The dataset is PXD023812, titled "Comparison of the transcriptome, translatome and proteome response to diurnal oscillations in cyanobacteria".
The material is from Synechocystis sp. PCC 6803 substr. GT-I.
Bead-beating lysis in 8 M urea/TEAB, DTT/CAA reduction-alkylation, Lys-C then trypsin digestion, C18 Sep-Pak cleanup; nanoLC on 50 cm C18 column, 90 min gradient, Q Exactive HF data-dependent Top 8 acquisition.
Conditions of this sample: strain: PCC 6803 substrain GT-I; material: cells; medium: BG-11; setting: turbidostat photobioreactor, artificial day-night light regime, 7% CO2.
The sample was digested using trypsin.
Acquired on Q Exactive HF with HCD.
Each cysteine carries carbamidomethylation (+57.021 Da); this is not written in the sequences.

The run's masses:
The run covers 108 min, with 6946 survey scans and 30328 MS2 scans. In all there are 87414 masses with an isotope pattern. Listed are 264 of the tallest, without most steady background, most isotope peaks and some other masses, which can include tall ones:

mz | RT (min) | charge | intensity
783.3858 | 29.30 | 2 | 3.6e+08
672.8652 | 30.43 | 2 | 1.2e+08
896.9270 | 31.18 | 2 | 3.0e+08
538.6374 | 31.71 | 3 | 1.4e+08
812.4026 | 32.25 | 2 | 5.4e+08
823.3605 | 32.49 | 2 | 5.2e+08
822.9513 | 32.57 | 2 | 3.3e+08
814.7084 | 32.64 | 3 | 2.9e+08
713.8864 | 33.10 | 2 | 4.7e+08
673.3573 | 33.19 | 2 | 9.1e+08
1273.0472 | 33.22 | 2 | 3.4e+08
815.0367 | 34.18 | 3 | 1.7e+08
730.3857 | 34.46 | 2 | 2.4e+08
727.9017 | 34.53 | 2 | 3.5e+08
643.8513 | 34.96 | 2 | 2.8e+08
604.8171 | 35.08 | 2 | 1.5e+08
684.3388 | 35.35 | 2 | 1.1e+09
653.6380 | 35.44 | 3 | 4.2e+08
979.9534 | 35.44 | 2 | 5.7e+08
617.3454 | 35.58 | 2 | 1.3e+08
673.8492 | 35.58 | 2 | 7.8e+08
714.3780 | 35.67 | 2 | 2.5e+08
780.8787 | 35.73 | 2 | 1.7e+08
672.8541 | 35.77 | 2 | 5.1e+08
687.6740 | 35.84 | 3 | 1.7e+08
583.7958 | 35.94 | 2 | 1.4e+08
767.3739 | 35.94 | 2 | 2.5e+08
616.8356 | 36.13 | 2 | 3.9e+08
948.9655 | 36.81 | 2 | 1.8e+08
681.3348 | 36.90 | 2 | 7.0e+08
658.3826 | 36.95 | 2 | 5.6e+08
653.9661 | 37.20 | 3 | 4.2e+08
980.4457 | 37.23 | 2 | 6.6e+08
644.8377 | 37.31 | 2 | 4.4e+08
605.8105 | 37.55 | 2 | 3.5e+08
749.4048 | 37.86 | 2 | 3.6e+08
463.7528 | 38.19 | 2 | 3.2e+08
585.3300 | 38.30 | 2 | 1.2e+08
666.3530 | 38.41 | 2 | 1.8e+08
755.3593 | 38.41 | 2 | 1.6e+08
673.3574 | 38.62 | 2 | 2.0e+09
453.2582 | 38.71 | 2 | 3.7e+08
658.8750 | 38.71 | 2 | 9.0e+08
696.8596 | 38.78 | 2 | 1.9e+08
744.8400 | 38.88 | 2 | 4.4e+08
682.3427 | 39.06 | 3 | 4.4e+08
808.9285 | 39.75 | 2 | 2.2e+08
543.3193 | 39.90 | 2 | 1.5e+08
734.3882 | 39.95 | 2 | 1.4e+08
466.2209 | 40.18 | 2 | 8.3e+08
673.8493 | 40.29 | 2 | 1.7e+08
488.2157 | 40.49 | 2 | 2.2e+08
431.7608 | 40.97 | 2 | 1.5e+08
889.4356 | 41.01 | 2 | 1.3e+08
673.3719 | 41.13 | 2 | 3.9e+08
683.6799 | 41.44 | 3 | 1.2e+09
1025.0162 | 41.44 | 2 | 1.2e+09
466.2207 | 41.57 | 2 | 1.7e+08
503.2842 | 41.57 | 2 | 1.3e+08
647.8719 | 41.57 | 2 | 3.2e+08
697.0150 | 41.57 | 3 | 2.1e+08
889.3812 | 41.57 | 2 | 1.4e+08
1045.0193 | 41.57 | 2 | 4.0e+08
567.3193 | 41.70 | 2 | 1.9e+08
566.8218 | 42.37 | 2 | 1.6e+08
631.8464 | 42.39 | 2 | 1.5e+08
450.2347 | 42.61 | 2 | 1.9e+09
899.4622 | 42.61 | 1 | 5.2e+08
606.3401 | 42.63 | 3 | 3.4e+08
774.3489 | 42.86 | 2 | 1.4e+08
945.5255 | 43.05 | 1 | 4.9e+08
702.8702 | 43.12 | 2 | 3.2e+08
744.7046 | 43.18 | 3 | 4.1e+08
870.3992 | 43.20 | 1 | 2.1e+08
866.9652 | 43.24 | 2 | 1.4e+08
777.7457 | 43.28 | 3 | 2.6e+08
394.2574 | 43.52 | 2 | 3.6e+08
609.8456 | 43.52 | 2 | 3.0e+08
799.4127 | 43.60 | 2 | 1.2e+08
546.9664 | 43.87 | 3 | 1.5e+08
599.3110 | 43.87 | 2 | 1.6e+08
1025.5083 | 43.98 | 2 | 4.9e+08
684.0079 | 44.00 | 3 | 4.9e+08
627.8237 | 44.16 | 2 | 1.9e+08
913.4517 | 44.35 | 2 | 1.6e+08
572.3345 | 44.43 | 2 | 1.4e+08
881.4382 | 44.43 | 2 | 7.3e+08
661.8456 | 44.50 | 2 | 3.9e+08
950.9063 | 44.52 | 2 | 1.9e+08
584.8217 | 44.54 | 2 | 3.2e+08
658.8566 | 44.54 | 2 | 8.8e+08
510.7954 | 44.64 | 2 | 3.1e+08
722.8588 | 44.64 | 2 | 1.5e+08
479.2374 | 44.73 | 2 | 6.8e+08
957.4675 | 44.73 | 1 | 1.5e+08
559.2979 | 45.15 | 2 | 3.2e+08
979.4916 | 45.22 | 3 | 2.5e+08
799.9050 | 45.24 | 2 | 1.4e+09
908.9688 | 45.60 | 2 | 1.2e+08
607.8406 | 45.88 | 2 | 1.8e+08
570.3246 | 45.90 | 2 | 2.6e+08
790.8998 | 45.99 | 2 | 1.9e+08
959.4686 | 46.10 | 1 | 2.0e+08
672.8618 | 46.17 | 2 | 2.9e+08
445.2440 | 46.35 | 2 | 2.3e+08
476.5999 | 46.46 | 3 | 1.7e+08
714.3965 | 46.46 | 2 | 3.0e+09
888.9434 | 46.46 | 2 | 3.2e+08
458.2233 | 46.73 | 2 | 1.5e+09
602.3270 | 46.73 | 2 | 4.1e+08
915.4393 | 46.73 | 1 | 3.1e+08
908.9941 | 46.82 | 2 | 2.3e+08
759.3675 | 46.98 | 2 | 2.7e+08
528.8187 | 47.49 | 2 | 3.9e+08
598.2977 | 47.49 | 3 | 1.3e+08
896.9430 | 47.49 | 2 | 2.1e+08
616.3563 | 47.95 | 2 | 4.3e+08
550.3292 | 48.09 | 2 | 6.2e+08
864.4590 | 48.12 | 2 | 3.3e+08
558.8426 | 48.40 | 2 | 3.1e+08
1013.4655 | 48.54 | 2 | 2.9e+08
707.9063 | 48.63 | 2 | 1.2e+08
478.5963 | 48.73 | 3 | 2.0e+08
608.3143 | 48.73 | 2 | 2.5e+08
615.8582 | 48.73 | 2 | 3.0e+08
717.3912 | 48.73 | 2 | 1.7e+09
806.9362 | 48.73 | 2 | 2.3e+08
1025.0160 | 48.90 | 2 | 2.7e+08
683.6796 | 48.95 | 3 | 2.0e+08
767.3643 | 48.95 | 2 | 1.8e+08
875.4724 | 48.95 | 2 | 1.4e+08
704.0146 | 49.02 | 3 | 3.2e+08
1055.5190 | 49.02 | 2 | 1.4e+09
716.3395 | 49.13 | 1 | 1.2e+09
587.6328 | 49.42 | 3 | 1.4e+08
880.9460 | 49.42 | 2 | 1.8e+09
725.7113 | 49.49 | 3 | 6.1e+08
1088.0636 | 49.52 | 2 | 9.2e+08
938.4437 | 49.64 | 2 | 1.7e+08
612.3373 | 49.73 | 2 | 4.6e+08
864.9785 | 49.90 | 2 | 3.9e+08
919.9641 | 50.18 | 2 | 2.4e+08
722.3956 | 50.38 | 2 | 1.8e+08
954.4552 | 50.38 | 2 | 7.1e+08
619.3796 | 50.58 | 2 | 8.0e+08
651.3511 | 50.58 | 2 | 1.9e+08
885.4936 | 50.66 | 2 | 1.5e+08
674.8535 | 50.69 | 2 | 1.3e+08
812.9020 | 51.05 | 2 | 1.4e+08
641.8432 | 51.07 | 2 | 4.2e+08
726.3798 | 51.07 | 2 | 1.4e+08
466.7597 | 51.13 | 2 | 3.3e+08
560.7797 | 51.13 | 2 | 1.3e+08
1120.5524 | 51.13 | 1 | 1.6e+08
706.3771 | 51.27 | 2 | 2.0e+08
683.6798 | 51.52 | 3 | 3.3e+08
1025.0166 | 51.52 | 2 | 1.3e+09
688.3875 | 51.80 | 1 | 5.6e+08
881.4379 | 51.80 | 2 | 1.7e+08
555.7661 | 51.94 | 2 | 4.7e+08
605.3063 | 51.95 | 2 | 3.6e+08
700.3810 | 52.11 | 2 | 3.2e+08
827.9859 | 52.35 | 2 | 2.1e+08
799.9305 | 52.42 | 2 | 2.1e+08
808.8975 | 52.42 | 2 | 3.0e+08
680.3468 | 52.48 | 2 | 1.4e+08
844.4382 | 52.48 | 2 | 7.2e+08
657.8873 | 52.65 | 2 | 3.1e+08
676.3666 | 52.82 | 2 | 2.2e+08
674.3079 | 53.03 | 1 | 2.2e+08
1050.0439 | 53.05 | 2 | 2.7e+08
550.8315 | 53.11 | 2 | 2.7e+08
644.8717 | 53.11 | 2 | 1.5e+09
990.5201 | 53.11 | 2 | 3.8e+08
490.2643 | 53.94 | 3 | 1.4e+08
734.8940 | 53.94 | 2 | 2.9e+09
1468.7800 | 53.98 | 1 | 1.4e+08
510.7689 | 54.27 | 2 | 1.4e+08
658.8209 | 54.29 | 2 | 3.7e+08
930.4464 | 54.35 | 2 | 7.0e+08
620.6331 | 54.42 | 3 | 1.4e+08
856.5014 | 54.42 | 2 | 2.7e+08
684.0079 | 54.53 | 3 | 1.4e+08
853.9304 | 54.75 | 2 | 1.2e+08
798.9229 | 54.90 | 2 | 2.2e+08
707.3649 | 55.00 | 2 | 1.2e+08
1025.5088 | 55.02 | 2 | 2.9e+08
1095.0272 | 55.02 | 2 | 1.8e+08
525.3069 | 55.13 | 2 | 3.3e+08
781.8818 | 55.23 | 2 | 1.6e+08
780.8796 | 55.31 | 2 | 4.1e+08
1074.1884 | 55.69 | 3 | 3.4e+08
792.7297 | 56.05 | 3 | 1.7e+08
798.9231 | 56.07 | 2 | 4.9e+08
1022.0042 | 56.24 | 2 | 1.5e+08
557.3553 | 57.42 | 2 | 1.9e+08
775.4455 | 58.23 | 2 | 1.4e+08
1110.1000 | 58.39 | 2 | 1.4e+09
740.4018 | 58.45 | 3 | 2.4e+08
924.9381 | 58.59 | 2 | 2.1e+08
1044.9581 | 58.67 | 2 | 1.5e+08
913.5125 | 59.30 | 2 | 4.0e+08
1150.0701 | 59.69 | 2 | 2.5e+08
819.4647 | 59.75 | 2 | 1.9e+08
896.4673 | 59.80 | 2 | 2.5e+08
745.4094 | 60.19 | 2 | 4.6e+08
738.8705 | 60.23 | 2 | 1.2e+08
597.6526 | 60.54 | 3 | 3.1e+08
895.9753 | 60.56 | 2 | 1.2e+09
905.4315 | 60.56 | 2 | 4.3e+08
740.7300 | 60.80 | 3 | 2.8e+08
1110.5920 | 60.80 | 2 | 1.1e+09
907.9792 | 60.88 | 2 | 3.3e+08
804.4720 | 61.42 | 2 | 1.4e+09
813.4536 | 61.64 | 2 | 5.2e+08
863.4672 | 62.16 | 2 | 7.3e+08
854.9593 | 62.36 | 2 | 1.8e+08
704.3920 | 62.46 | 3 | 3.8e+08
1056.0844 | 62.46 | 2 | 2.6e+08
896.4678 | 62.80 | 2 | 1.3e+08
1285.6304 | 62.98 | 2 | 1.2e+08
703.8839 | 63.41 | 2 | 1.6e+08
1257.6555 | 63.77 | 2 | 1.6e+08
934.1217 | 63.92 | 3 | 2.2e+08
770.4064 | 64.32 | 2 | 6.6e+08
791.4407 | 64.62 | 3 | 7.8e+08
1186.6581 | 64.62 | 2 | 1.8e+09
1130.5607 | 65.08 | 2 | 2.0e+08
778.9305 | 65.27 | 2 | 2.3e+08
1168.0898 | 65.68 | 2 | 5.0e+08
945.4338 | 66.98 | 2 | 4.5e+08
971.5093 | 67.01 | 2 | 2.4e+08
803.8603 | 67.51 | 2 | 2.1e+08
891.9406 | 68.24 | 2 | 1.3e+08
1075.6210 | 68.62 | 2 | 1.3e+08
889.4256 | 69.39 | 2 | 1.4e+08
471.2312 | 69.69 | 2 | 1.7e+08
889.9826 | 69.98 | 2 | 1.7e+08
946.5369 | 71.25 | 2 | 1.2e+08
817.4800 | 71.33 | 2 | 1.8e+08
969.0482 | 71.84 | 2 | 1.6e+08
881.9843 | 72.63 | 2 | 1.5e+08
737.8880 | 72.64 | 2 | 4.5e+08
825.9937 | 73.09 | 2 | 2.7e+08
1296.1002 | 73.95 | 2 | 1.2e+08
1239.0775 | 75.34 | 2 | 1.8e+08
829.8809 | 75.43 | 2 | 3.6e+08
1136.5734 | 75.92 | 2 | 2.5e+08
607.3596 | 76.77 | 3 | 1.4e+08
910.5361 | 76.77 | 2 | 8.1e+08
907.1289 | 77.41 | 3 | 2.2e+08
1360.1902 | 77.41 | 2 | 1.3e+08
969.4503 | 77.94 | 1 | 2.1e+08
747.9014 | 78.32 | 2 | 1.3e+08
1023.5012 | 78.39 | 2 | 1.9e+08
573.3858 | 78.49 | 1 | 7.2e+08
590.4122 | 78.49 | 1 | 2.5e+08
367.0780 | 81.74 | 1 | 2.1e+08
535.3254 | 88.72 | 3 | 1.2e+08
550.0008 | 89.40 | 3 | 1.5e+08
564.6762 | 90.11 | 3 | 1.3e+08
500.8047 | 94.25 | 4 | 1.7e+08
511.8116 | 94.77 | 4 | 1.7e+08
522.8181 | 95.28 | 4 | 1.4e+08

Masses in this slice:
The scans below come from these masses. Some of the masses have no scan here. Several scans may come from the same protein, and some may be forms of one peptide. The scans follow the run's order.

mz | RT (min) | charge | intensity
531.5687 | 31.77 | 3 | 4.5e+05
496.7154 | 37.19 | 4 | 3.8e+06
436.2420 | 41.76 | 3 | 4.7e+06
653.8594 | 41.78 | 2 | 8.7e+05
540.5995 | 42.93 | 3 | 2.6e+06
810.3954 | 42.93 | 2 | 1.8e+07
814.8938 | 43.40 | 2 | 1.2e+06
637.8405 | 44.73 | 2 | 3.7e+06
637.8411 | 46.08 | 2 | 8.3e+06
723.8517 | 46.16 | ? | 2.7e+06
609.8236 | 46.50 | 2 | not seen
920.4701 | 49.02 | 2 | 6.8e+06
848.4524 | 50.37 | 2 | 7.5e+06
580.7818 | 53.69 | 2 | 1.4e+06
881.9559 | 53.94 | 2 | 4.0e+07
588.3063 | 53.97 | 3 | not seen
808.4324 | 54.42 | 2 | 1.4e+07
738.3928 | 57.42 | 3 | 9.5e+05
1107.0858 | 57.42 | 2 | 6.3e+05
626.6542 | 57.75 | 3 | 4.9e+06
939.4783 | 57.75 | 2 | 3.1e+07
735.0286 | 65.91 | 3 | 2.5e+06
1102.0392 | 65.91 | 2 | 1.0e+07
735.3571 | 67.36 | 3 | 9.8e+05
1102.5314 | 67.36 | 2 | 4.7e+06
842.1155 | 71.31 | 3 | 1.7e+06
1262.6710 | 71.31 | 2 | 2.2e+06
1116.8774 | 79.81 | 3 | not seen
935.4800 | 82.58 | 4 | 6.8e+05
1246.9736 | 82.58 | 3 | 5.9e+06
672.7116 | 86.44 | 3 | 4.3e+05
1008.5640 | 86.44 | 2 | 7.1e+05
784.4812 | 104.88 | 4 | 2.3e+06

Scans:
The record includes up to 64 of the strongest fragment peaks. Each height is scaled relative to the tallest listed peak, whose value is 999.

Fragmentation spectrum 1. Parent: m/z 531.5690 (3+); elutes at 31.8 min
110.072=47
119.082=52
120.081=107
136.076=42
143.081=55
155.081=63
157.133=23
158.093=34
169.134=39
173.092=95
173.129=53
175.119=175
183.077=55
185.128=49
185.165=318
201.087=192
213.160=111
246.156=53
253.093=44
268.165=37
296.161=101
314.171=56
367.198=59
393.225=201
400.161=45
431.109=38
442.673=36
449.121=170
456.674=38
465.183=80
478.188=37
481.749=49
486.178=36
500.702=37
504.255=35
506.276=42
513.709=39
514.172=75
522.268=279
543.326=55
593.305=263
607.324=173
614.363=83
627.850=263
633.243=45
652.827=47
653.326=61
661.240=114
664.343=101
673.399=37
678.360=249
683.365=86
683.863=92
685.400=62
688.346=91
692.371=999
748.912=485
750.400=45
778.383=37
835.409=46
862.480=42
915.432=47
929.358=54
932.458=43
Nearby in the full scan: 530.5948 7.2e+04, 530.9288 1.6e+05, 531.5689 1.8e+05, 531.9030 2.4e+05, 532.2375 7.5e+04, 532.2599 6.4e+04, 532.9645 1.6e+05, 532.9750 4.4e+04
Best hit: TCDHFPGNAAEFAR
How sure: high
Protein: Adenylosuccinate synthetase (purA, P73290)
Fragment ions: y4 522.268; y5 593.305; y3 393.225; y1 175.119; b5 661.240; imm(F) 120.081; y6 664.343; b8++ 465.183; b4 514.172; b8 929.358; y2 246.156; y9-NH3 915.432; imm(H) 110.072; y8 835.409; int DHF 400.161; a5 633.243; y9 932.458; b8-NH3++ 456.674; y7 778.383; b9++ 500.702; a4 486.178; y4-H2O 504.255; y1-NH3 158.093

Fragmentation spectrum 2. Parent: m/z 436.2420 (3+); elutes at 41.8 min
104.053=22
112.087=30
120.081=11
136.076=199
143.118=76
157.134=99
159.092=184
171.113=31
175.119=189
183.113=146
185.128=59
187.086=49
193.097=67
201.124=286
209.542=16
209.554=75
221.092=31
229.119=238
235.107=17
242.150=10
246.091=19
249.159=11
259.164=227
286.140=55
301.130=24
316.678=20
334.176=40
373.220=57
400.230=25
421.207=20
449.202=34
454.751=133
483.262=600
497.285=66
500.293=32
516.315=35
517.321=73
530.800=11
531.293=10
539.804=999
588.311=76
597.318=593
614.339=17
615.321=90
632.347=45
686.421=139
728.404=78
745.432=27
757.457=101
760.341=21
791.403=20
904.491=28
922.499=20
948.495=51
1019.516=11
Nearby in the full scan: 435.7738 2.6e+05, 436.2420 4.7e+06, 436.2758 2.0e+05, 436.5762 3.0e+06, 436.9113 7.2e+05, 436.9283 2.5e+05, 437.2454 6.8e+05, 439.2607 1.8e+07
Best hit: LDLGYLDSVRR
How sure: high
Protein: Light-dependent protochlorophyllide reductase (por, Q59987)
Fragment ions: y9++ 539.804; y8++ 483.262; y10++ 597.318; a2 201.124; b2 229.119; y4++ 259.164; imm(Y) 136.076; y1 175.119; y7++ 454.751; y5-NH3 615.321; y6-NH3 728.404; y10-H2O++ 588.311; int LG-CO 143.118; y4 517.321; int GY-CO 193.097; y6++ 373.220; int DLG 286.140; y8-NH3 948.495; y5 632.347; int LGY 334.176; int DLGY 449.202; y4-NH3 500.293; int GY 221.092; int LG 171.113; imm(R-NH3) 112.087; y6 745.432; y5++ 316.678; y5-H2O 614.339; y9-H2O++ 530.800; y9-NH3++ 531.293
Apparently also in the isolation window: IAGLEVLR/2 at m/z 435.77, with b2 185.128; b3 242.150; y4 516.315; y6 686.421; y7 757.457

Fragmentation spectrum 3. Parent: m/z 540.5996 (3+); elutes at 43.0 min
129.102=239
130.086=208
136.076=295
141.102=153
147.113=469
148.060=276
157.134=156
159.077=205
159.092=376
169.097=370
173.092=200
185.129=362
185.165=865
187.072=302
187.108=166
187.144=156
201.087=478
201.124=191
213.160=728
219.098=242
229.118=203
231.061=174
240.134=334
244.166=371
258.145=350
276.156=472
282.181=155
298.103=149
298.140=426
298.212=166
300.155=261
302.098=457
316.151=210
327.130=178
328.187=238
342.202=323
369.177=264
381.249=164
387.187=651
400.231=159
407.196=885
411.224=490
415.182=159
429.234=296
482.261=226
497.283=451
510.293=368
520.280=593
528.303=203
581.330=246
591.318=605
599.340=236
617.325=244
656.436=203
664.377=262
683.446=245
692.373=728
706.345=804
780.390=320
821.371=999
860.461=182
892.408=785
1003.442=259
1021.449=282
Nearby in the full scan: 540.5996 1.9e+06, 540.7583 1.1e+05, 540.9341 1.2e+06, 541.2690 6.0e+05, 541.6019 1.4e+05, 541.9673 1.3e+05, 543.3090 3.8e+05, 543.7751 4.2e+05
Best hit: LVESVAEADDALMEK
How sure: high
Protein: Elongation factor G 2 (fusB, P74228)
Fragment ions: y7 821.371; y3 407.196; a2 185.165; y6 706.345; y8 892.408; b2 213.160; int ESVA 387.187; y5 591.318; y4 520.280; b4-H2O 411.224; int AE 201.087; y2 276.156; y1 147.113; int ADD 302.098; int VES-H2O 298.140; int SV-H2O 169.097; b5-H2O 510.293; int AL 185.129; y2-H2O 258.145; b3 342.202; int AD 187.072; b4 429.234; y9 1021.449; int VAE 300.155; y9-H2O 1003.442; b6-H2O 581.330; y1-H2O 129.102; b6 599.340; int VES 316.151; y1-NH3 130.086; int AD-CO 159.077; int VE 229.118; b5 528.303; int AE-CO 173.092; int VE-CO 201.124; int DD 231.061; int SV 187.108; int DDAL 415.182; int AL-CO 157.134

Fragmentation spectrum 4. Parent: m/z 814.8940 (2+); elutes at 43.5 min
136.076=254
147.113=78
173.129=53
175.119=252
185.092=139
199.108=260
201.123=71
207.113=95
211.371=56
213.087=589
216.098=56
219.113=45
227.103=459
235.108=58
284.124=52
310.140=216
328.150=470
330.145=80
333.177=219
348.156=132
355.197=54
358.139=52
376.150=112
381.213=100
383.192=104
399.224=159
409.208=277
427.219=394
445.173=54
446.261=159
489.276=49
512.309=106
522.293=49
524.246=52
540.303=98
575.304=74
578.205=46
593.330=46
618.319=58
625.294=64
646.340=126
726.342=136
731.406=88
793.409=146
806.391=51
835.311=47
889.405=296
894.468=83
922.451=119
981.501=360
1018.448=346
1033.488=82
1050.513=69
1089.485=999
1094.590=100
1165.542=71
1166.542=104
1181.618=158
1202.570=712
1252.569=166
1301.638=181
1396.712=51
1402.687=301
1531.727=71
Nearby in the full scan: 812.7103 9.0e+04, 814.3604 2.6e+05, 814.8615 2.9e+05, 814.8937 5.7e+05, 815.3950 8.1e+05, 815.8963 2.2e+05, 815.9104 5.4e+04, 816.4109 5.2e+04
Best hit: PETVIAEYTTYADR
How sure: high
Protein: Adenylosuccinate synthetase (purA, P73290)
Fragment ions: y9 1089.485; y10 1202.570; b3 328.150; b2 227.103; b4 427.219; y8 1018.448; y12 1402.687; y7 889.405; b4-H2O 409.208; a2 199.108; imm(Y) 136.076; y1 175.119; b3-H2O 310.140; y11 1301.638; a4 399.224; y6 726.342; a5 512.309; b5 540.303; int YA-CO 207.113; y13 1531.727; int TV 201.123; y5 625.294; int YA 235.108; int TV-CO 173.129; y4 524.246; b5-H2O 522.293; b6-H2O 593.330

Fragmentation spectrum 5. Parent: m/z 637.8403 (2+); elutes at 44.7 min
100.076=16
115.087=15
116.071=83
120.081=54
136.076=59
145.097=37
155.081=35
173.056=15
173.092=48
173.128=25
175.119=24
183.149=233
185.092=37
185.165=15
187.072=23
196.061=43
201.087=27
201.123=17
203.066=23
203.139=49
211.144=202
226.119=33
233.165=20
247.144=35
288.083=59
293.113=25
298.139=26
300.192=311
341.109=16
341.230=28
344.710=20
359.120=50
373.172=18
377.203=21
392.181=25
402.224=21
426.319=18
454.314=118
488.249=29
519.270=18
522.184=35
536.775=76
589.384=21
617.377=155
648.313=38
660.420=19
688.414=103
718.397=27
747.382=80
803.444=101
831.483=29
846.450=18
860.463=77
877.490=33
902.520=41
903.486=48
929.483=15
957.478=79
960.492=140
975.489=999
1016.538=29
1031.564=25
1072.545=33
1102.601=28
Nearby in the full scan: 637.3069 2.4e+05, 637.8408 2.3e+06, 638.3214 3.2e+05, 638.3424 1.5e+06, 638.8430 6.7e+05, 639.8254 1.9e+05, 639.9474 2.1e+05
Best hit: RALLYAN(deam)GDPLA
How sure: high
Protein: Adenylosuccinate synthetase (purA, P73290)
Fragment ions: b9 975.489; y3 300.192; int PL-CO 183.149; int PL 211.144; b5 617.377; b4 454.314; b6 688.414; b7 803.444; b9-H2O 957.478; b8 860.463; b10++ 536.775; int N(deam)GD 288.083; imm(Y) 136.076; int AN(deam)GD 359.120; y2 203.139; b10 1072.545; b9++ 488.249; b3 341.230; int AN(deam) 187.072; b7++ 402.224; a5 589.384; b6++ 344.710; a6 660.420; a4 426.319; int N(deam)G 173.056

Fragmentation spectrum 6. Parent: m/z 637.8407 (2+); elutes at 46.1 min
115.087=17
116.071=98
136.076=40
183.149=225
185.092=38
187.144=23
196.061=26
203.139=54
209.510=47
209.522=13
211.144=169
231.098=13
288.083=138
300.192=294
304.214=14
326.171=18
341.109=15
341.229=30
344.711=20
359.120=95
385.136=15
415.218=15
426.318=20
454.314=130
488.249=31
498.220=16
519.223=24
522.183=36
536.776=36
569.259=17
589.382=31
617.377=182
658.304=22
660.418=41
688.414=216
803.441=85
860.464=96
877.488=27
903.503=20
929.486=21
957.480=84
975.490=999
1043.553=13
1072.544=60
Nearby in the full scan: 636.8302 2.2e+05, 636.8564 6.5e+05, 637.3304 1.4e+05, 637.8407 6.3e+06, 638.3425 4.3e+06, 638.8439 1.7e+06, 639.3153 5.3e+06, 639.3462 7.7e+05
The same precursor as scan 5. Recurring here: that scan's b7, b8, b9, b9++, b10, b10++, y2 and y3.
Best hit: RALLYAN(deam)GDPLA
How sure: high
Protein: Adenylosuccinate synthetase (purA, P73290)
Fragment ions: b9 975.490; y3 300.192; int PL-CO 183.149; b6 688.414; b5 617.377; int PL 211.144; int N(deam)GD 288.083; b4 454.314; b8 860.464; int AN(deam)GD 359.120; b7 803.441; b9-H2O 957.480; b10 1072.544; y2 203.139; a6 660.418; imm(Y) 136.076; b10++ 536.776; a5 589.382; b9++ 488.249; b3 341.229; y7 658.304; b6++ 344.711; a4 426.318; int DPL 326.171; y6-H2O 569.259; y4 415.218; int N(deam)GDP 385.136

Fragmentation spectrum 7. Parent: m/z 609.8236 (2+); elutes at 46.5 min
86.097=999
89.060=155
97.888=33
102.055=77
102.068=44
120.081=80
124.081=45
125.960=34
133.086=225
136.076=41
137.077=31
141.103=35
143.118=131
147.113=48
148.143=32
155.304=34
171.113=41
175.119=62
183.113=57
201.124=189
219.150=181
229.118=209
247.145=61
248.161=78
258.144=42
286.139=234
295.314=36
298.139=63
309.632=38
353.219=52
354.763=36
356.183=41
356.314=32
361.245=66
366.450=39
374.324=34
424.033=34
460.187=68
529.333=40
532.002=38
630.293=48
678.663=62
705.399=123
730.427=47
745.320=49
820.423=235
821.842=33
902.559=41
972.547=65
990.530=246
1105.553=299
Best hit: IN(deam)GLDCLAITK
How sure: high
Protein: Adenylosuccinate synthetase (purA, P73290)
Fragment ions: imm(L/I) 86.097; y10 1105.553; y9 990.530; y7 820.423; b3 286.139; b2 229.118; a2 201.124; int GL-CO 143.118; y6 705.399; y2 248.161; int DCLA 460.187; y3 361.245; y1 147.113; a3 258.144; int GL 171.113

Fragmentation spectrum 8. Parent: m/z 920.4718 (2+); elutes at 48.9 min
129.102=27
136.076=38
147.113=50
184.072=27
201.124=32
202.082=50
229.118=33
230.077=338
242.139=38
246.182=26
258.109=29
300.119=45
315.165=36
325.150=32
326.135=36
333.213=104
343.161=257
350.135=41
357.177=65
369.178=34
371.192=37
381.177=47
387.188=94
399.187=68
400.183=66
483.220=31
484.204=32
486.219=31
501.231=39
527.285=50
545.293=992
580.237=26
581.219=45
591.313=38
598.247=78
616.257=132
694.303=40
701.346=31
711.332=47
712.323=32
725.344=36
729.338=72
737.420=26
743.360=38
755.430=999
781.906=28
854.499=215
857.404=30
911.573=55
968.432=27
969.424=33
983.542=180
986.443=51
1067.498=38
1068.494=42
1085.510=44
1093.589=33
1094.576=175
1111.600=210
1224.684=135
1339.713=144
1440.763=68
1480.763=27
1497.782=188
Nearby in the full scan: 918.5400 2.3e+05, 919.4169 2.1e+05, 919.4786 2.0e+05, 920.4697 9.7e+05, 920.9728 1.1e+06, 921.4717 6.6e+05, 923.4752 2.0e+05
Best hit: NDLGTDIQEVPIPDSVK
How sure: high
Protein: Elongation factor G 2 (fusB, P74228)
Fragment ions: y7 755.430; y5 545.293; b2 230.077; b3 343.161; y8 854.499; y10 1111.600; y14 1497.782; y9 983.542; y10-NH3 1094.576; y12 1339.713; y11 1224.684; b6 616.257; y3 333.213; int DLGT 387.188; b6-H2O 598.247; b7 729.338; y13 1440.763; int PDSV 399.187; b4 400.183; int DIQ 357.177; b9 986.443; y1 147.113; a2 202.082; y5-H2O 527.285; b7-H2O 711.332; int PDS 300.119; b10 1085.510; b10-NH3 1068.494; b5 501.231; b10-H2O 1067.498; int IQE 371.192; b3-NH3 326.135; a3 315.165; b9-NH3 969.424; int DL 229.118; y10-H2O 1093.589; int DL-CO 201.124; b3-H2O 325.150; b5-NH3 484.204; int DIQE 486.219; b5-H2O 483.220; a7 701.346; b8 857.404; int QE 258.109; y1-H2O 129.102; b9-H2O 968.432; y14-NH3 1480.763; y7-H2O 737.420; y2 246.182

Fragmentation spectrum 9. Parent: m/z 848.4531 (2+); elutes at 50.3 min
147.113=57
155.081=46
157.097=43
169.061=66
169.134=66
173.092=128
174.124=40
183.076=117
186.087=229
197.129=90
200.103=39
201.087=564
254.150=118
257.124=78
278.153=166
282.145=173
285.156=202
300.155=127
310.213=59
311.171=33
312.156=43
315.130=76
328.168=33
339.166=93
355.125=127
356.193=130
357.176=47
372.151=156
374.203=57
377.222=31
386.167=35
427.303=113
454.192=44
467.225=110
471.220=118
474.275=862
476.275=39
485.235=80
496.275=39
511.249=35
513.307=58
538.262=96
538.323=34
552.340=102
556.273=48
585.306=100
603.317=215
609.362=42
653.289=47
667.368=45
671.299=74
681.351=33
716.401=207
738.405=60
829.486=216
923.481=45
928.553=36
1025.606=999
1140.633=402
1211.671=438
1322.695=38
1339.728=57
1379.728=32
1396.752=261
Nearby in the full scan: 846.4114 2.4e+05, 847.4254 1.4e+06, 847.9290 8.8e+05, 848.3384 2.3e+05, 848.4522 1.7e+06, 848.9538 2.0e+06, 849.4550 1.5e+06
Best hit: EAVGQADPVLLEPVMK
How sure: high
Protein: Elongation factor G 2 (fusB, P74228)
Fragment ions: y9 1025.606; y4 474.275; b2 201.087; y11 1211.671; y10 1140.633; y13 1396.752; int GQ 186.087; y7 829.486; y5 603.317; y6 716.401; int VGQ 285.156; b3-H2O 282.145; y2 278.153; int GQAD 372.151; int AVGQ 356.193; a2 173.092; b3 300.155; b2-H2O 183.076; b5-H2O 467.225; int PVLLE 552.340; y5-H2O 585.306; b6-H2O 538.262; b4-H2O 339.166; int PV 197.129; b5 485.235; int GQA 257.124; int QAD 315.130; b7 671.299; int PV-CO 169.134; int PVL 310.213; y9++ 513.307; y12 1339.728; y1 147.113; b6 556.273; b4 357.176; b7-H2O 653.289; int DPV 312.156; int VG 157.097; int QA 200.103; y12-NH3 1322.695; y8 928.553; int PVM 328.168; y13-NH3 1379.728; y3 377.222

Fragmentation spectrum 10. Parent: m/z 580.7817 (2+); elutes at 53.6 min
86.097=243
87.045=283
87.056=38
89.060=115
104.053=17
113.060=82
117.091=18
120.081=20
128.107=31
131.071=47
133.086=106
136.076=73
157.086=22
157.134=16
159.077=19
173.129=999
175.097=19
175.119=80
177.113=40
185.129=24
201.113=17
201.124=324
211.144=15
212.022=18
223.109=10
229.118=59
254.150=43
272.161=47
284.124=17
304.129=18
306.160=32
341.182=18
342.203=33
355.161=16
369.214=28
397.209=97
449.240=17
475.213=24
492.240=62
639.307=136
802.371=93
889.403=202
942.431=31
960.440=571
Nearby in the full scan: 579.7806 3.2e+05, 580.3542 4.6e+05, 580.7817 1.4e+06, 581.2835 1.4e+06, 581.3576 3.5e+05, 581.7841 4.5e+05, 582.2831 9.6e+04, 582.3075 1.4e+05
Best hit: SIASYFWMR
How sure: high
Protein: Sll1054 protein (sll1054, P72646)
Fragment ions: a2 173.129; y7 960.440; b2 201.124; imm(L/I) 86.097; y6 889.403; y4 639.307; y5 802.371; y1 175.119; imm(Y) 136.076; y3 492.240; b3 272.161; b3-H2O 254.150; y2 306.160; y7-H2O 942.431; y3-NH3 475.213; int IA 185.129; imm(F) 120.081; int AS 159.077; b4-H2O 341.182; imm(M) 104.053; int IA-CO 157.134

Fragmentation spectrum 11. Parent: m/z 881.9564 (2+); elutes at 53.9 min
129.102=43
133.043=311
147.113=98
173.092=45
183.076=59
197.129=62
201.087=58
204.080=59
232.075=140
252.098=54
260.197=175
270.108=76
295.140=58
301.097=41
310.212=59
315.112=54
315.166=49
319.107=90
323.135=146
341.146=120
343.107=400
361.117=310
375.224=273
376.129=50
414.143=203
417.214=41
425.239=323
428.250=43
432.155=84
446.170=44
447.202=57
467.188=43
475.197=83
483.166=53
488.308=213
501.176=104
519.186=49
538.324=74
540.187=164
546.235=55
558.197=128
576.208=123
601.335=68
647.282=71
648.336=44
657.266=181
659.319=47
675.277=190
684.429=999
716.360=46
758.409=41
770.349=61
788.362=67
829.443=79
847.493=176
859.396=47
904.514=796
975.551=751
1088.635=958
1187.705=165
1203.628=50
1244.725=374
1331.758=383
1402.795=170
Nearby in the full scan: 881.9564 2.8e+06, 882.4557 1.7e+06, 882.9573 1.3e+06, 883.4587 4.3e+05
Best hit: EACASGVLAGYPVIDLK
How sure: high
Protein: Elongation factor G 2 (fusB, P74228)
Fragment ions: y6 684.429; y10 1088.635; y8 904.514; y9 975.551; b3-H2O 343.107; y13 1331.758; y12 1244.725; int PVID 425.239; imm(C(cam)) 133.043; b3 361.117; y3 375.224; y4 488.308; b4-H2O 414.143; b7 675.277; b7-H2O 657.266; y7 847.493; y2 260.197; y14 1402.795; y11 1187.705; int AC 232.075; b6-H2O 558.197; b6 576.208; b5-H2O 501.176; y1 147.113; int CAS 319.107; b4 432.155; int PVIDL 538.324; a7 647.282; b8 788.362; int PV 197.129; b8-H2O 770.349; b2-H2O 183.076; int PVI 310.212; int AC-CO 204.080; b2 201.087; int CASG 376.129; b5 519.186; int ASGV 315.166; b9 859.396; a2 173.092; y1-H2O 129.102; int CAS-H2O 301.097; int GYPV 417.214

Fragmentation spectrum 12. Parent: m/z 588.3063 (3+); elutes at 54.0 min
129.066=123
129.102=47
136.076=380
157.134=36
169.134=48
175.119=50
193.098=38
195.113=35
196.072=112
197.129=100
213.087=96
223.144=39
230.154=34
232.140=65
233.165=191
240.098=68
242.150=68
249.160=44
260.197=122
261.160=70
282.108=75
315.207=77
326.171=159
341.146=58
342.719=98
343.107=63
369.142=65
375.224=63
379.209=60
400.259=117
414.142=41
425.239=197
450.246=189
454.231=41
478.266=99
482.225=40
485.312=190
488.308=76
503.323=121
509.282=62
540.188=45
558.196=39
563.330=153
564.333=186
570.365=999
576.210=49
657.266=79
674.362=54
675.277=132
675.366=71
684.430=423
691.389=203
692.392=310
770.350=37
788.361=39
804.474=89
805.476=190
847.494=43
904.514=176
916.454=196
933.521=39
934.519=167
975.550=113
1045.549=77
Same neutral mass as scan 11, at another charge and at about the same time. Shared peaks include scan 11's b8, y2, y3, y4, y6, y7, y8 and y9.
Best hit: EACASGVLAGYPVIDLK
How sure: high
Protein: Elongation factor G 2 (fusB, P74228)
Fragment ions: y6 684.430; imm(Y) 136.076; int PVID 425.239; y8 904.514; b7 675.277; y2 260.197; y9 975.550; y6++ 342.719; b7-H2O 657.266; y4 488.308; int LAG 242.150; b3-H2O 343.107; y3 375.224; b6 576.210; y1-H2O 129.102; y7 847.494; b4-H2O 414.142; b8 788.361; b6-H2O 558.196; b8-H2O 770.350

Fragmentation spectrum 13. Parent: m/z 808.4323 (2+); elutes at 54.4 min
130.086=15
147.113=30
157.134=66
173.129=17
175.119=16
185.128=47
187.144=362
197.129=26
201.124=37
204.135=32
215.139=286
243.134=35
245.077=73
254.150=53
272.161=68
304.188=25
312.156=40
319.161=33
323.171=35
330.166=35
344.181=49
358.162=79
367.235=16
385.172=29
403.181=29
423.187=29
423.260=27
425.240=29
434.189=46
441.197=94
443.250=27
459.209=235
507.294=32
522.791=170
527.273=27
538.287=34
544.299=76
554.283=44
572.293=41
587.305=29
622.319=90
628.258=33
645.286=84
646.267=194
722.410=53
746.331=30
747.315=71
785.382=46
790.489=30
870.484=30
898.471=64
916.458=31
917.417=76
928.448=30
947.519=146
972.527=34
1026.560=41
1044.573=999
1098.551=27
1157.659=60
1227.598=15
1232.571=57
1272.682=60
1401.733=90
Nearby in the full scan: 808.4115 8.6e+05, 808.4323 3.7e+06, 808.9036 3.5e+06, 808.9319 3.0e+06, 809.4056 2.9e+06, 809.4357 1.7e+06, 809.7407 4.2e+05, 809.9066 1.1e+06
Best hit: TLEDLPPQALDYLK
How sure: high
Protein: Adenylosuccinate synthetase (purA, P73290)
Fragment ions: y9 1044.573; a2 187.144; b2 215.139; b4 459.209; y9++ 522.791; y8 947.519; b4-H2O 441.197; y12 1401.733; int PPQALD 622.319; int LED 358.162; a5 544.299; int ED 245.077; int AL-CO 157.134; y10 1157.659; y11 1272.682; y6 722.410; b3 344.181; int AL 185.128; b5-H2O 554.283; y9-H2O 1026.560; b5 572.293; int PPQ 323.171; int LE 243.134; y4 538.287; int PPQAL 507.294; y1 147.113; y3 423.260; b2-H2O 197.129; y1-NH3 130.086

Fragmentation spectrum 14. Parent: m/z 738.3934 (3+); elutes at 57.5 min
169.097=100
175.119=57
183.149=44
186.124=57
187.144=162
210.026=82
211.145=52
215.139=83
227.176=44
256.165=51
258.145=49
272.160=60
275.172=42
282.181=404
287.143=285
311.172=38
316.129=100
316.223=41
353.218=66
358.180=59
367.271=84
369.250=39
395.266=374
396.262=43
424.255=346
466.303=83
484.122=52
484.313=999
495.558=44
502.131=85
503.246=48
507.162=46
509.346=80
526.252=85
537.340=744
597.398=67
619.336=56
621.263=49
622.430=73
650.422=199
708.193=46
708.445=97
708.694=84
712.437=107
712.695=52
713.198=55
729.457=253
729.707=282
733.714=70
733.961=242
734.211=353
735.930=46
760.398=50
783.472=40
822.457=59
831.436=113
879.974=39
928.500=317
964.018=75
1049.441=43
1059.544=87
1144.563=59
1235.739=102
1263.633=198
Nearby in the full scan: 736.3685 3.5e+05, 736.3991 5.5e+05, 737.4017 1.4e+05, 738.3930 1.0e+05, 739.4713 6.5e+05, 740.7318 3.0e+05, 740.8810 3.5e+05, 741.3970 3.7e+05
Best hit: (ac)-MIAPDSSPHPLEIAPVLQQK
How sure: fairly high
Protein: Sll1054 protein (sll1054, P72646)
Fragment ions: y17++ 928.500; b2 287.143; y6 712.437; y11 1235.739; y18++ 964.018; y15++ 822.457; b3 358.180; y17+++ 619.336; y2-NH3 258.145; y2 275.172; y7 783.472; y16++ 879.974

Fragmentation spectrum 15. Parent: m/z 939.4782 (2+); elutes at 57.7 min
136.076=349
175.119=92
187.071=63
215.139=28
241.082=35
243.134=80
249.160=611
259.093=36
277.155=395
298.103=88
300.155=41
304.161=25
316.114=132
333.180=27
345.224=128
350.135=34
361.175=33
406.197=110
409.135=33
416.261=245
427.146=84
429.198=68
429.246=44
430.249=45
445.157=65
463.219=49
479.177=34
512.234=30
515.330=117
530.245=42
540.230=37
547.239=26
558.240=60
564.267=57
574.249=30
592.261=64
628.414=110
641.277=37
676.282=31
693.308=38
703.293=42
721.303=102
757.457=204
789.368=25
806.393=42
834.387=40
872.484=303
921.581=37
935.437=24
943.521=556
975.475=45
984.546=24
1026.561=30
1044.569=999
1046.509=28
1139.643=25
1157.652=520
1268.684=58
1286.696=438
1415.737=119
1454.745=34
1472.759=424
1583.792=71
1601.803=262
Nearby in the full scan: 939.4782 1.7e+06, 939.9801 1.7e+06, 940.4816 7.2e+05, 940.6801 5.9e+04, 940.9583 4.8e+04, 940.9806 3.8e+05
Best hit: YLEGEELTADELVAGLR
How sure: high
Protein: Elongation factor G 2 (fusB, P74228)
Fragment ions: y10 1044.569; a2 249.160; y9 943.521; y11 1157.652; y12 1286.696; y14 1472.759; b2 277.155; imm(Y) 136.076; y8 872.484; y15 1601.803; y4 416.261; y7 757.457; int EGE 316.114; y3 345.224; y13 1415.737; y5 515.330; b3 406.197; y6 628.414; b6 721.303; y1 175.119; int EGE-H2O 298.103; int LE 243.134; y15-H2O 1583.792; int LEGE 429.198; int EGEE 445.157; b5 592.261; int EG 187.071; y12-H2O 1268.684; a5 564.267; b4 463.219; b6-H2O 703.293; a7 806.393; int LEG 300.155; b7 834.387; a6 693.308; int EE 259.093; int EE-H2O 241.082; y14-H2O 1454.745; y10-H2O 1026.561; b5-H2O 574.249; int LT 215.139; y11-H2O 1139.643; b8 935.437

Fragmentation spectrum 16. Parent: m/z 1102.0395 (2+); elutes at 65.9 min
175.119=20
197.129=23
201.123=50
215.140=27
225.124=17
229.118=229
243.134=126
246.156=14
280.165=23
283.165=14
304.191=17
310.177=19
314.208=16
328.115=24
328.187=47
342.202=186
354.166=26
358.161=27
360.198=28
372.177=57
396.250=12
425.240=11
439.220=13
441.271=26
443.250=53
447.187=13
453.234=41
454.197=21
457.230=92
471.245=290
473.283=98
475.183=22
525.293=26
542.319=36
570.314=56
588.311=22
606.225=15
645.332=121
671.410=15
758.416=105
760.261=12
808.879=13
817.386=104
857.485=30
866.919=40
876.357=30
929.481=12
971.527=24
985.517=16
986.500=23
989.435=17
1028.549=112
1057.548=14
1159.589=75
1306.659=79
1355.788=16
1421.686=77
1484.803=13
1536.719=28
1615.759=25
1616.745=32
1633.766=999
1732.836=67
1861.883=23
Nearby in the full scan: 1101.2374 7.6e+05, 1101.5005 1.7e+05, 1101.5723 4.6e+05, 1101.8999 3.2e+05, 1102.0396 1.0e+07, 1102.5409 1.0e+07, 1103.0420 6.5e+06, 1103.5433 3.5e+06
Best hit: VEIEVPDDFMGNVIGDLNAR
How sure: high
Protein: Elongation factor G 2 (fusB, P74228)
Fragment ions: y15 1633.766; b4 471.245; b2 229.118; b3 342.202; int EI 243.134; y6 645.332; y10 1028.549; y7 758.416; y15++ 817.386; y4 473.283; y12 1306.659; y13 1421.686; y11 1159.589; y16 1732.836; int EIE 372.177; b5 570.314; a4 443.250; a2 201.123; b4-H2O 453.234; y16++ 866.919; a5 542.319; y15-NH3 1616.745; y8 857.485; y3 360.198; y14 1536.719; int EI-CO 215.140; int EIE-H2O 354.166; b15 1615.759; int PDD 328.115; y9 971.527; y17 1861.883; int VP 197.129; y5 588.311; int PDDF 475.183; y1 175.119; int EI-H2O 225.124; a3 314.208; int PDDFM 606.225; y2 246.156; y15-NH3++ 808.879

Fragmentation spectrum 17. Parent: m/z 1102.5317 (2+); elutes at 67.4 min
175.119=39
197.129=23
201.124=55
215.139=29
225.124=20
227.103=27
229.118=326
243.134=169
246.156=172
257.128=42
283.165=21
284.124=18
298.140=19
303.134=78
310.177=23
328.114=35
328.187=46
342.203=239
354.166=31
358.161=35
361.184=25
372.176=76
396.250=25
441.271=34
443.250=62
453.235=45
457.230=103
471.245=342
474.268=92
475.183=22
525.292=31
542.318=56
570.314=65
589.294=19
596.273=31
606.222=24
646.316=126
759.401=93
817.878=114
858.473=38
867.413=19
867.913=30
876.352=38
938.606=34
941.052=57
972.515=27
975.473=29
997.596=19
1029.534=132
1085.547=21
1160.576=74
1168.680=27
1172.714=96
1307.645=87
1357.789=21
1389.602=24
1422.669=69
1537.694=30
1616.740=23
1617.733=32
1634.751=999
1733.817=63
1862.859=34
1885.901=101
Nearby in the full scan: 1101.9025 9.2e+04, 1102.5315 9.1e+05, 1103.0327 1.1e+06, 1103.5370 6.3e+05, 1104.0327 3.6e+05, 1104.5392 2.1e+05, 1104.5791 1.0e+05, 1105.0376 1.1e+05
Compared with scan 16, the neutral mass is about 0.98 Da heavier. Shared peaks include that scan's b2, b3, b4, b5, y1 and y2. Shifted by that mass: scan 16's y3 to 361.184, y4 to 474.268, y5 to 589.294, y6 to 646.316, y7 to 759.401.
Best hit: VEIEVPDDFMGNVIGDLN(deam)AR
How sure: high
Protein: Elongation factor G 2 (fusB, P74228)
Fragment ions: y15 1634.751; b4 471.245; b2 229.118; b3 342.203; y2 246.156; int EI 243.134; y10 1029.534; y6 646.316; y15++ 817.878; y7 759.401; y4 474.268; y12 1307.645; int EIE 372.176; y11 1160.576; y13 1422.669; b5 570.314; y16 1733.817; a4 443.250; a5 542.318; a2 201.124; b4-H2O 453.235; y1 175.119; y8 858.473; int PDD 328.114; y17 1862.859; y15-NH3 1617.733; int EIE-H2O 354.166; y16++ 13C 867.913; y14 1537.694; int EI-CO 215.139; y9 972.515; y3 361.184; int PDDFM 606.222; y15-H2O 1616.740; int VP 197.129; int PDDF 475.183; int EI-H2O 225.124; y5 589.294; y16++ 867.413

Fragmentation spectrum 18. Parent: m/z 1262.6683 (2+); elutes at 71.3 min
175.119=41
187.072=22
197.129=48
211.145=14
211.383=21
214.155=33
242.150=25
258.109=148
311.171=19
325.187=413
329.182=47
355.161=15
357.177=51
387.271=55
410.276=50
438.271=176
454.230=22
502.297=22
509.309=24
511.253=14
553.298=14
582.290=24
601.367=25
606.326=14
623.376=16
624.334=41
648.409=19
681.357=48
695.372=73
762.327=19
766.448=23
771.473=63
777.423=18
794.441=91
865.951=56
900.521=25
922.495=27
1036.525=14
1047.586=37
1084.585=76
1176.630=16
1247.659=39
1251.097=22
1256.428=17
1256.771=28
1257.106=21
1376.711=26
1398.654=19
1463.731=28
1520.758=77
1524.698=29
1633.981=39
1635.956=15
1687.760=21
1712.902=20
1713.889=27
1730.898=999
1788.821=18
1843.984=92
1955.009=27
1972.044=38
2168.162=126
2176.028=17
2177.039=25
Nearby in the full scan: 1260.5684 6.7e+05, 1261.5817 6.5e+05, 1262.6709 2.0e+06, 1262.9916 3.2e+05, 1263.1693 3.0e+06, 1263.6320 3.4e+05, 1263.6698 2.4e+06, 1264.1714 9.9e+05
Best hit: AN(deam)AVPVQIPIGSEAEFEGIVDLVR
How sure: high
Protein: Elongation factor G 2 (fusB, P74228)
Fragment ions: y16 1730.898; int PVQ 325.187; int PVQI 438.271; b3 258.109; y20 2168.162; y17 1843.984; b8 794.441; y14 1520.758; y20++ 1084.585; y7 771.473; y16++ 865.951; y3 387.271; b4 357.177; int VP 197.129; b7 681.357; a4 329.182; y1 175.119; y11 1247.659; y18 1972.044; y9 1047.586; int QI-CO 214.155; y13 1463.731; y17++ 922.495; y18-NH3 1955.009; y12 1376.711; y5 601.367; y8 900.521; int QI 242.150; a8 766.448; b5 454.230; b2 187.072; y4 502.297; y16-H2O 1712.902; int PVQIPI 648.409; y10 1176.630; b6 553.298; int IP 211.145

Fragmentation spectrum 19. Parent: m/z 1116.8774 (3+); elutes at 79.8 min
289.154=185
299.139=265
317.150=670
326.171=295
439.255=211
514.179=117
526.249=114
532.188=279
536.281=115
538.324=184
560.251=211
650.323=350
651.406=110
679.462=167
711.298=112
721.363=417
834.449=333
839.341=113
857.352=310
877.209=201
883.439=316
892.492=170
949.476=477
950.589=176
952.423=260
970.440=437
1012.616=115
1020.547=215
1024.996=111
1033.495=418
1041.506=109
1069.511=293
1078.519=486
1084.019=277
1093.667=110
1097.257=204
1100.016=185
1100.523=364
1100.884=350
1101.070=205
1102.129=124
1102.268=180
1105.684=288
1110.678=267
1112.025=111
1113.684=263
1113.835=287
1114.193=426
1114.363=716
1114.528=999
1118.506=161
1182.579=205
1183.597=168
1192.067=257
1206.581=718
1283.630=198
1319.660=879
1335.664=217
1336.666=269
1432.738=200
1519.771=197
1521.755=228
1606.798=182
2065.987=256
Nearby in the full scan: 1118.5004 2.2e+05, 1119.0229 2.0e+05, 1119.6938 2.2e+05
Best hit: DGEETPDLIVLTPTCTSSILQEDLANFVDR
How sure: high
Protein: Light-independent protochlorophyllide reductase subunit B (chlB, Q55607)
Fragment ions: y11 1319.660; y10 1206.581; y5-NH3++ 317.150; y9 1078.519; y8 949.476; b9 970.440; y18++ 1033.495; y6 721.363; y5 650.323; y7 834.449; b8 857.352; int PDL 326.171; b10 1069.511; b5 532.188; y19++ 1084.019; b9-H2O 952.423; y18 2065.987; int PDLI 439.255; b11 1182.579; y12 1432.738; b12 1283.630; y13 1519.771; int PDLIV 538.324; y14 1606.798; b5-H2O 514.179; y4 536.281; b8-H2O 839.341; y18-NH3++ 1024.996; int PDLIVL 651.406; a10 1041.506

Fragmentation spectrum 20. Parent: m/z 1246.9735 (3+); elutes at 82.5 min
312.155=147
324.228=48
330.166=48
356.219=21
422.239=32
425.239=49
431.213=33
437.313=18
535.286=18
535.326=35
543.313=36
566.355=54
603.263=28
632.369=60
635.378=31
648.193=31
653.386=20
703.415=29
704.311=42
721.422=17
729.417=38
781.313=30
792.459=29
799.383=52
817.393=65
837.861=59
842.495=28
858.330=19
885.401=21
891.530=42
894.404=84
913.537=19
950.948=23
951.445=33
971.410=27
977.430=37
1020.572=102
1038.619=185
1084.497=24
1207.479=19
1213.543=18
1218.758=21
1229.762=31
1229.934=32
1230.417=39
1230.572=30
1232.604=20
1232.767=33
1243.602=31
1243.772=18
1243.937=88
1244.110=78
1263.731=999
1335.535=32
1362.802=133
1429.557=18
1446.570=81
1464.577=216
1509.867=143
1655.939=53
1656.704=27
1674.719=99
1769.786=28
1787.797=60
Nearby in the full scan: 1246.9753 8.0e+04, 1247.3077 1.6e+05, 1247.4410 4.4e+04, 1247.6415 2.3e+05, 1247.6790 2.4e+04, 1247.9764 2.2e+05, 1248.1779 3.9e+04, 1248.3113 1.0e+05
Best hit: DTLTGDTLCDDQEPIILESLFVPQPVISVAVEPK
How sure: high
Protein: Elongation factor G 2 (fusB, P74228)
Fragment ions: y12 1263.731; b13 1464.577; y10 1038.619; b3-H2O 312.155; y14 1509.867; y13 1362.802; b15 1674.719; b13-H2O 1446.570; b8 817.393; b16 1787.797; y12++ 632.369; int PIILE 566.355; b8-H2O 799.383; b3 330.166; int PII 324.228; b7 704.311; y7 729.417; b9 977.430; y5 543.313; int PQPVI 535.326; b4 431.213; int VPQP 422.239; b12 1335.535; b6 603.263; y8 842.495; b16-H2O 1769.786; b15-H2O 1656.704; int ILE 356.219; int PIILES 653.386; b11 1207.479; int PIIL 437.313

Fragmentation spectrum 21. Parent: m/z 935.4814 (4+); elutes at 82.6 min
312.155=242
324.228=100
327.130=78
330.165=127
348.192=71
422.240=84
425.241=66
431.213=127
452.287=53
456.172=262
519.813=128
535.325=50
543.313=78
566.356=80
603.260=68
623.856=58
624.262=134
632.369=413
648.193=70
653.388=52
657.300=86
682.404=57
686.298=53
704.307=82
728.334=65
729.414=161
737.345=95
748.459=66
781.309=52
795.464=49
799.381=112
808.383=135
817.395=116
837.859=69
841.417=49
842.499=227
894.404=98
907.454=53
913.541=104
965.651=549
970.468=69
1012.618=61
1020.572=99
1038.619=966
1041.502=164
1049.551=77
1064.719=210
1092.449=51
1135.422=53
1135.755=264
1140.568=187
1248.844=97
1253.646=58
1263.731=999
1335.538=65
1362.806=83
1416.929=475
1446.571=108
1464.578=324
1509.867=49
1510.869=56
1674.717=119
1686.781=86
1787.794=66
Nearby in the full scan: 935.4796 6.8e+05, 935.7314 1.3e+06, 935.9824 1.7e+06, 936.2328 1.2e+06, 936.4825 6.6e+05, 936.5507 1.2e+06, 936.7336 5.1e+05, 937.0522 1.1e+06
The same neutral mass as scan 20, at another charge and at about the same time. Shared peaks include scan 20's y5, y7, y8, y10, y12, y12++, y13 and y14.
Best hit: DTLTGDTLCDDQEPIILESLFVPQPVISVAVEPK
How sure: high
Protein: Elongation factor G 2 (fusB, P74228)
Fragment ions: y12 1263.731; y10 1038.619; y12++ 632.369; b13 1464.578; b3-H2O 312.155; y8 842.499; y7 729.414; y10++ 519.813; b3 330.165; b4 431.213; b15 1674.717; b8 817.395; b8-H2O 799.381; b13-H2O 1446.571; int PII 324.228; int VPQP 422.240; y13 1362.806; b7 704.307; int PIILE 566.356; y5 543.313; int SLF 348.192; b6 603.260; b16 1787.794; b12 1335.538; y12-NH3++ 623.856; y14 13C 1510.869; b7-H2O 686.298; int PIILES 653.388; b10 1092.449; int PQPVI 535.325; y14 1509.867

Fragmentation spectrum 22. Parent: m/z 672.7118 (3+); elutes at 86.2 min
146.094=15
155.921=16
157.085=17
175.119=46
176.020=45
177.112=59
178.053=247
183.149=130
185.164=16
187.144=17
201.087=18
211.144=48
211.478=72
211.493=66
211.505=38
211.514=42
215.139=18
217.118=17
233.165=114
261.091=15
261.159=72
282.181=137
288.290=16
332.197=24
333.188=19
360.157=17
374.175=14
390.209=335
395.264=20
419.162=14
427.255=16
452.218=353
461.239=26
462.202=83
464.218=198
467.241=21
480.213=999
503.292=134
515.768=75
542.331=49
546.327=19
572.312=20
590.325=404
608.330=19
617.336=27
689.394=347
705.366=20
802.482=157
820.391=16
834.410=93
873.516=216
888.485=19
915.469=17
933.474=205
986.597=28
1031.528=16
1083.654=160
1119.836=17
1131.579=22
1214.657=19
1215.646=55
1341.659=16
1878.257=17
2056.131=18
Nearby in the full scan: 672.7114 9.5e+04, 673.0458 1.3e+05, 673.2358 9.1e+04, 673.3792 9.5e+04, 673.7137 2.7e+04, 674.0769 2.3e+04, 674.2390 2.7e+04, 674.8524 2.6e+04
Best hit: FLAELMEVPIAIVSLGASR
How sure: high
Protein: Adenylosuccinate synthetase (purA, P73290)
Fragment ions: y6 590.325; y7 689.394; y4 390.209; y9 873.516; b8 933.474; y11 1083.654; y8 802.482; int PIA 282.181; y5 503.292; int PI-CO 183.149; a2 233.165; b7 834.410; b2 261.159; y11++ 542.331; int PI 211.144; y1 175.119; y10 986.597; b4 461.239; b3 332.197; y6-H2O 572.312; b6 705.366; int PIAI 395.264; y3 333.188; b11 1214.657; int AE 201.087; int MEV 360.157; b8-H2O 915.469; int LAEL 427.255; int ME 261.091; int ELM 374.175

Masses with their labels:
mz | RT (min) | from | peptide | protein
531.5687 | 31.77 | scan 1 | TCDHFPGNAAEFAR | purA
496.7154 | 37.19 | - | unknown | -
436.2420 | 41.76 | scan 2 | LDLGYLDSVRR | por
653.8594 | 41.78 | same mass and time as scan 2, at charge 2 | LDLGYLDSVRR | por
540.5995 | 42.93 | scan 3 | LVESVAEADDALMEK | fusB
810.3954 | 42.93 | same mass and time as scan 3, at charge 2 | LVESVAEADDALMEK | fusB
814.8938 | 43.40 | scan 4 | PETVIAEYTTYADR | purA
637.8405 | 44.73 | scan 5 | RALLYAN(deam)GDPLA | purA
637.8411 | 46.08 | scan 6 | RALLYAN(deam)GDPLA | purA
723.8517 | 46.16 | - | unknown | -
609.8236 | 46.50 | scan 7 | IN(deam)GLDCLAITK | purA
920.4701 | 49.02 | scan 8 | NDLGTDIQEVPIPDSVK | fusB
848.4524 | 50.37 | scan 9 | EAVGQADPVLLEPVMK | fusB
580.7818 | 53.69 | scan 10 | SIASYFWMR | Sll1054 protein (P72646)
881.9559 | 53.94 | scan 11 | EACASGVLAGYPVIDLK | fusB
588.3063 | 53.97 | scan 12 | EACASGVLAGYPVIDLK | fusB
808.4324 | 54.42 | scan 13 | TLEDLPPQALDYLK | purA
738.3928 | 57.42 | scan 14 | (ac)-MIAPDSSPHPLEIAPVLQQK | Sll1054 protein (P72646)
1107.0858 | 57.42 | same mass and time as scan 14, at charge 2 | (ac)-MIAPDSSPHPLEIAPVLQQK | Sll1054 protein (P72646)
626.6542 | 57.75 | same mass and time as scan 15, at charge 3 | YLEGEELTADELVAGLR | fusB
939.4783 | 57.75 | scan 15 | YLEGEELTADELVAGLR | fusB
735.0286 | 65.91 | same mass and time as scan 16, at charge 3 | VEIEVPDDFMGNVIGDLNAR | fusB
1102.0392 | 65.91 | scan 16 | VEIEVPDDFMGNVIGDLNAR | fusB
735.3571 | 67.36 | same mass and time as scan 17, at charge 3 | VEIEVPDDFMGNVIGDLN(deam)AR | fusB
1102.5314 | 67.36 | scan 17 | VEIEVPDDFMGNVIGDLN(deam)AR | fusB
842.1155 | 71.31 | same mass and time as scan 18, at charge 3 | AN(deam)AVPVQIPIGSEAEFEGIVDLVR | fusB
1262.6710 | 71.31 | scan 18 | AN(deam)AVPVQIPIGSEAEFEGIVDLVR | fusB
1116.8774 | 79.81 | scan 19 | DGEETPDLIVLTPTCTSSILQEDLANFVDR | chlB
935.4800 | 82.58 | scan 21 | DTLTGDTLCDDQEPIILESLFVPQPVISVAVEPK | fusB
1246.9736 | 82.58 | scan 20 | DTLTGDTLCDDQEPIILESLFVPQPVISVAVEPK | fusB
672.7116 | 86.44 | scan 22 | FLAELMEVPIAIVSLGASR | purA
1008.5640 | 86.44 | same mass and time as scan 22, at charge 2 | FLAELMEVPIAIVSLGASR | purA
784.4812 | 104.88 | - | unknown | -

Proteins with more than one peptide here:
- Scans 1, 4, 5, 6, 7, 13 and 22: 6 peptides of Adenylosuccinate synthetase (purA, P73290). These scans cover residues 183-196, 321-331, 353-366, 386-418 and 433-444 of its 444 residues.
- Scans 3, 8, 9, 11, 12, 15, 16, 17, 18, 20 and 21: 8 peptides of Elongation factor G 2 (fusB, P74228). These scans cover residues 157-180, 188-204, 214-245, 379-412, 544-560 and 588-623 of its 691 residues.
- Scans 10 and 14: 2 peptides of Sll1054 protein (sll1054, P72646). These scans cover residues 1-20 and 176-184 of its 187 residues.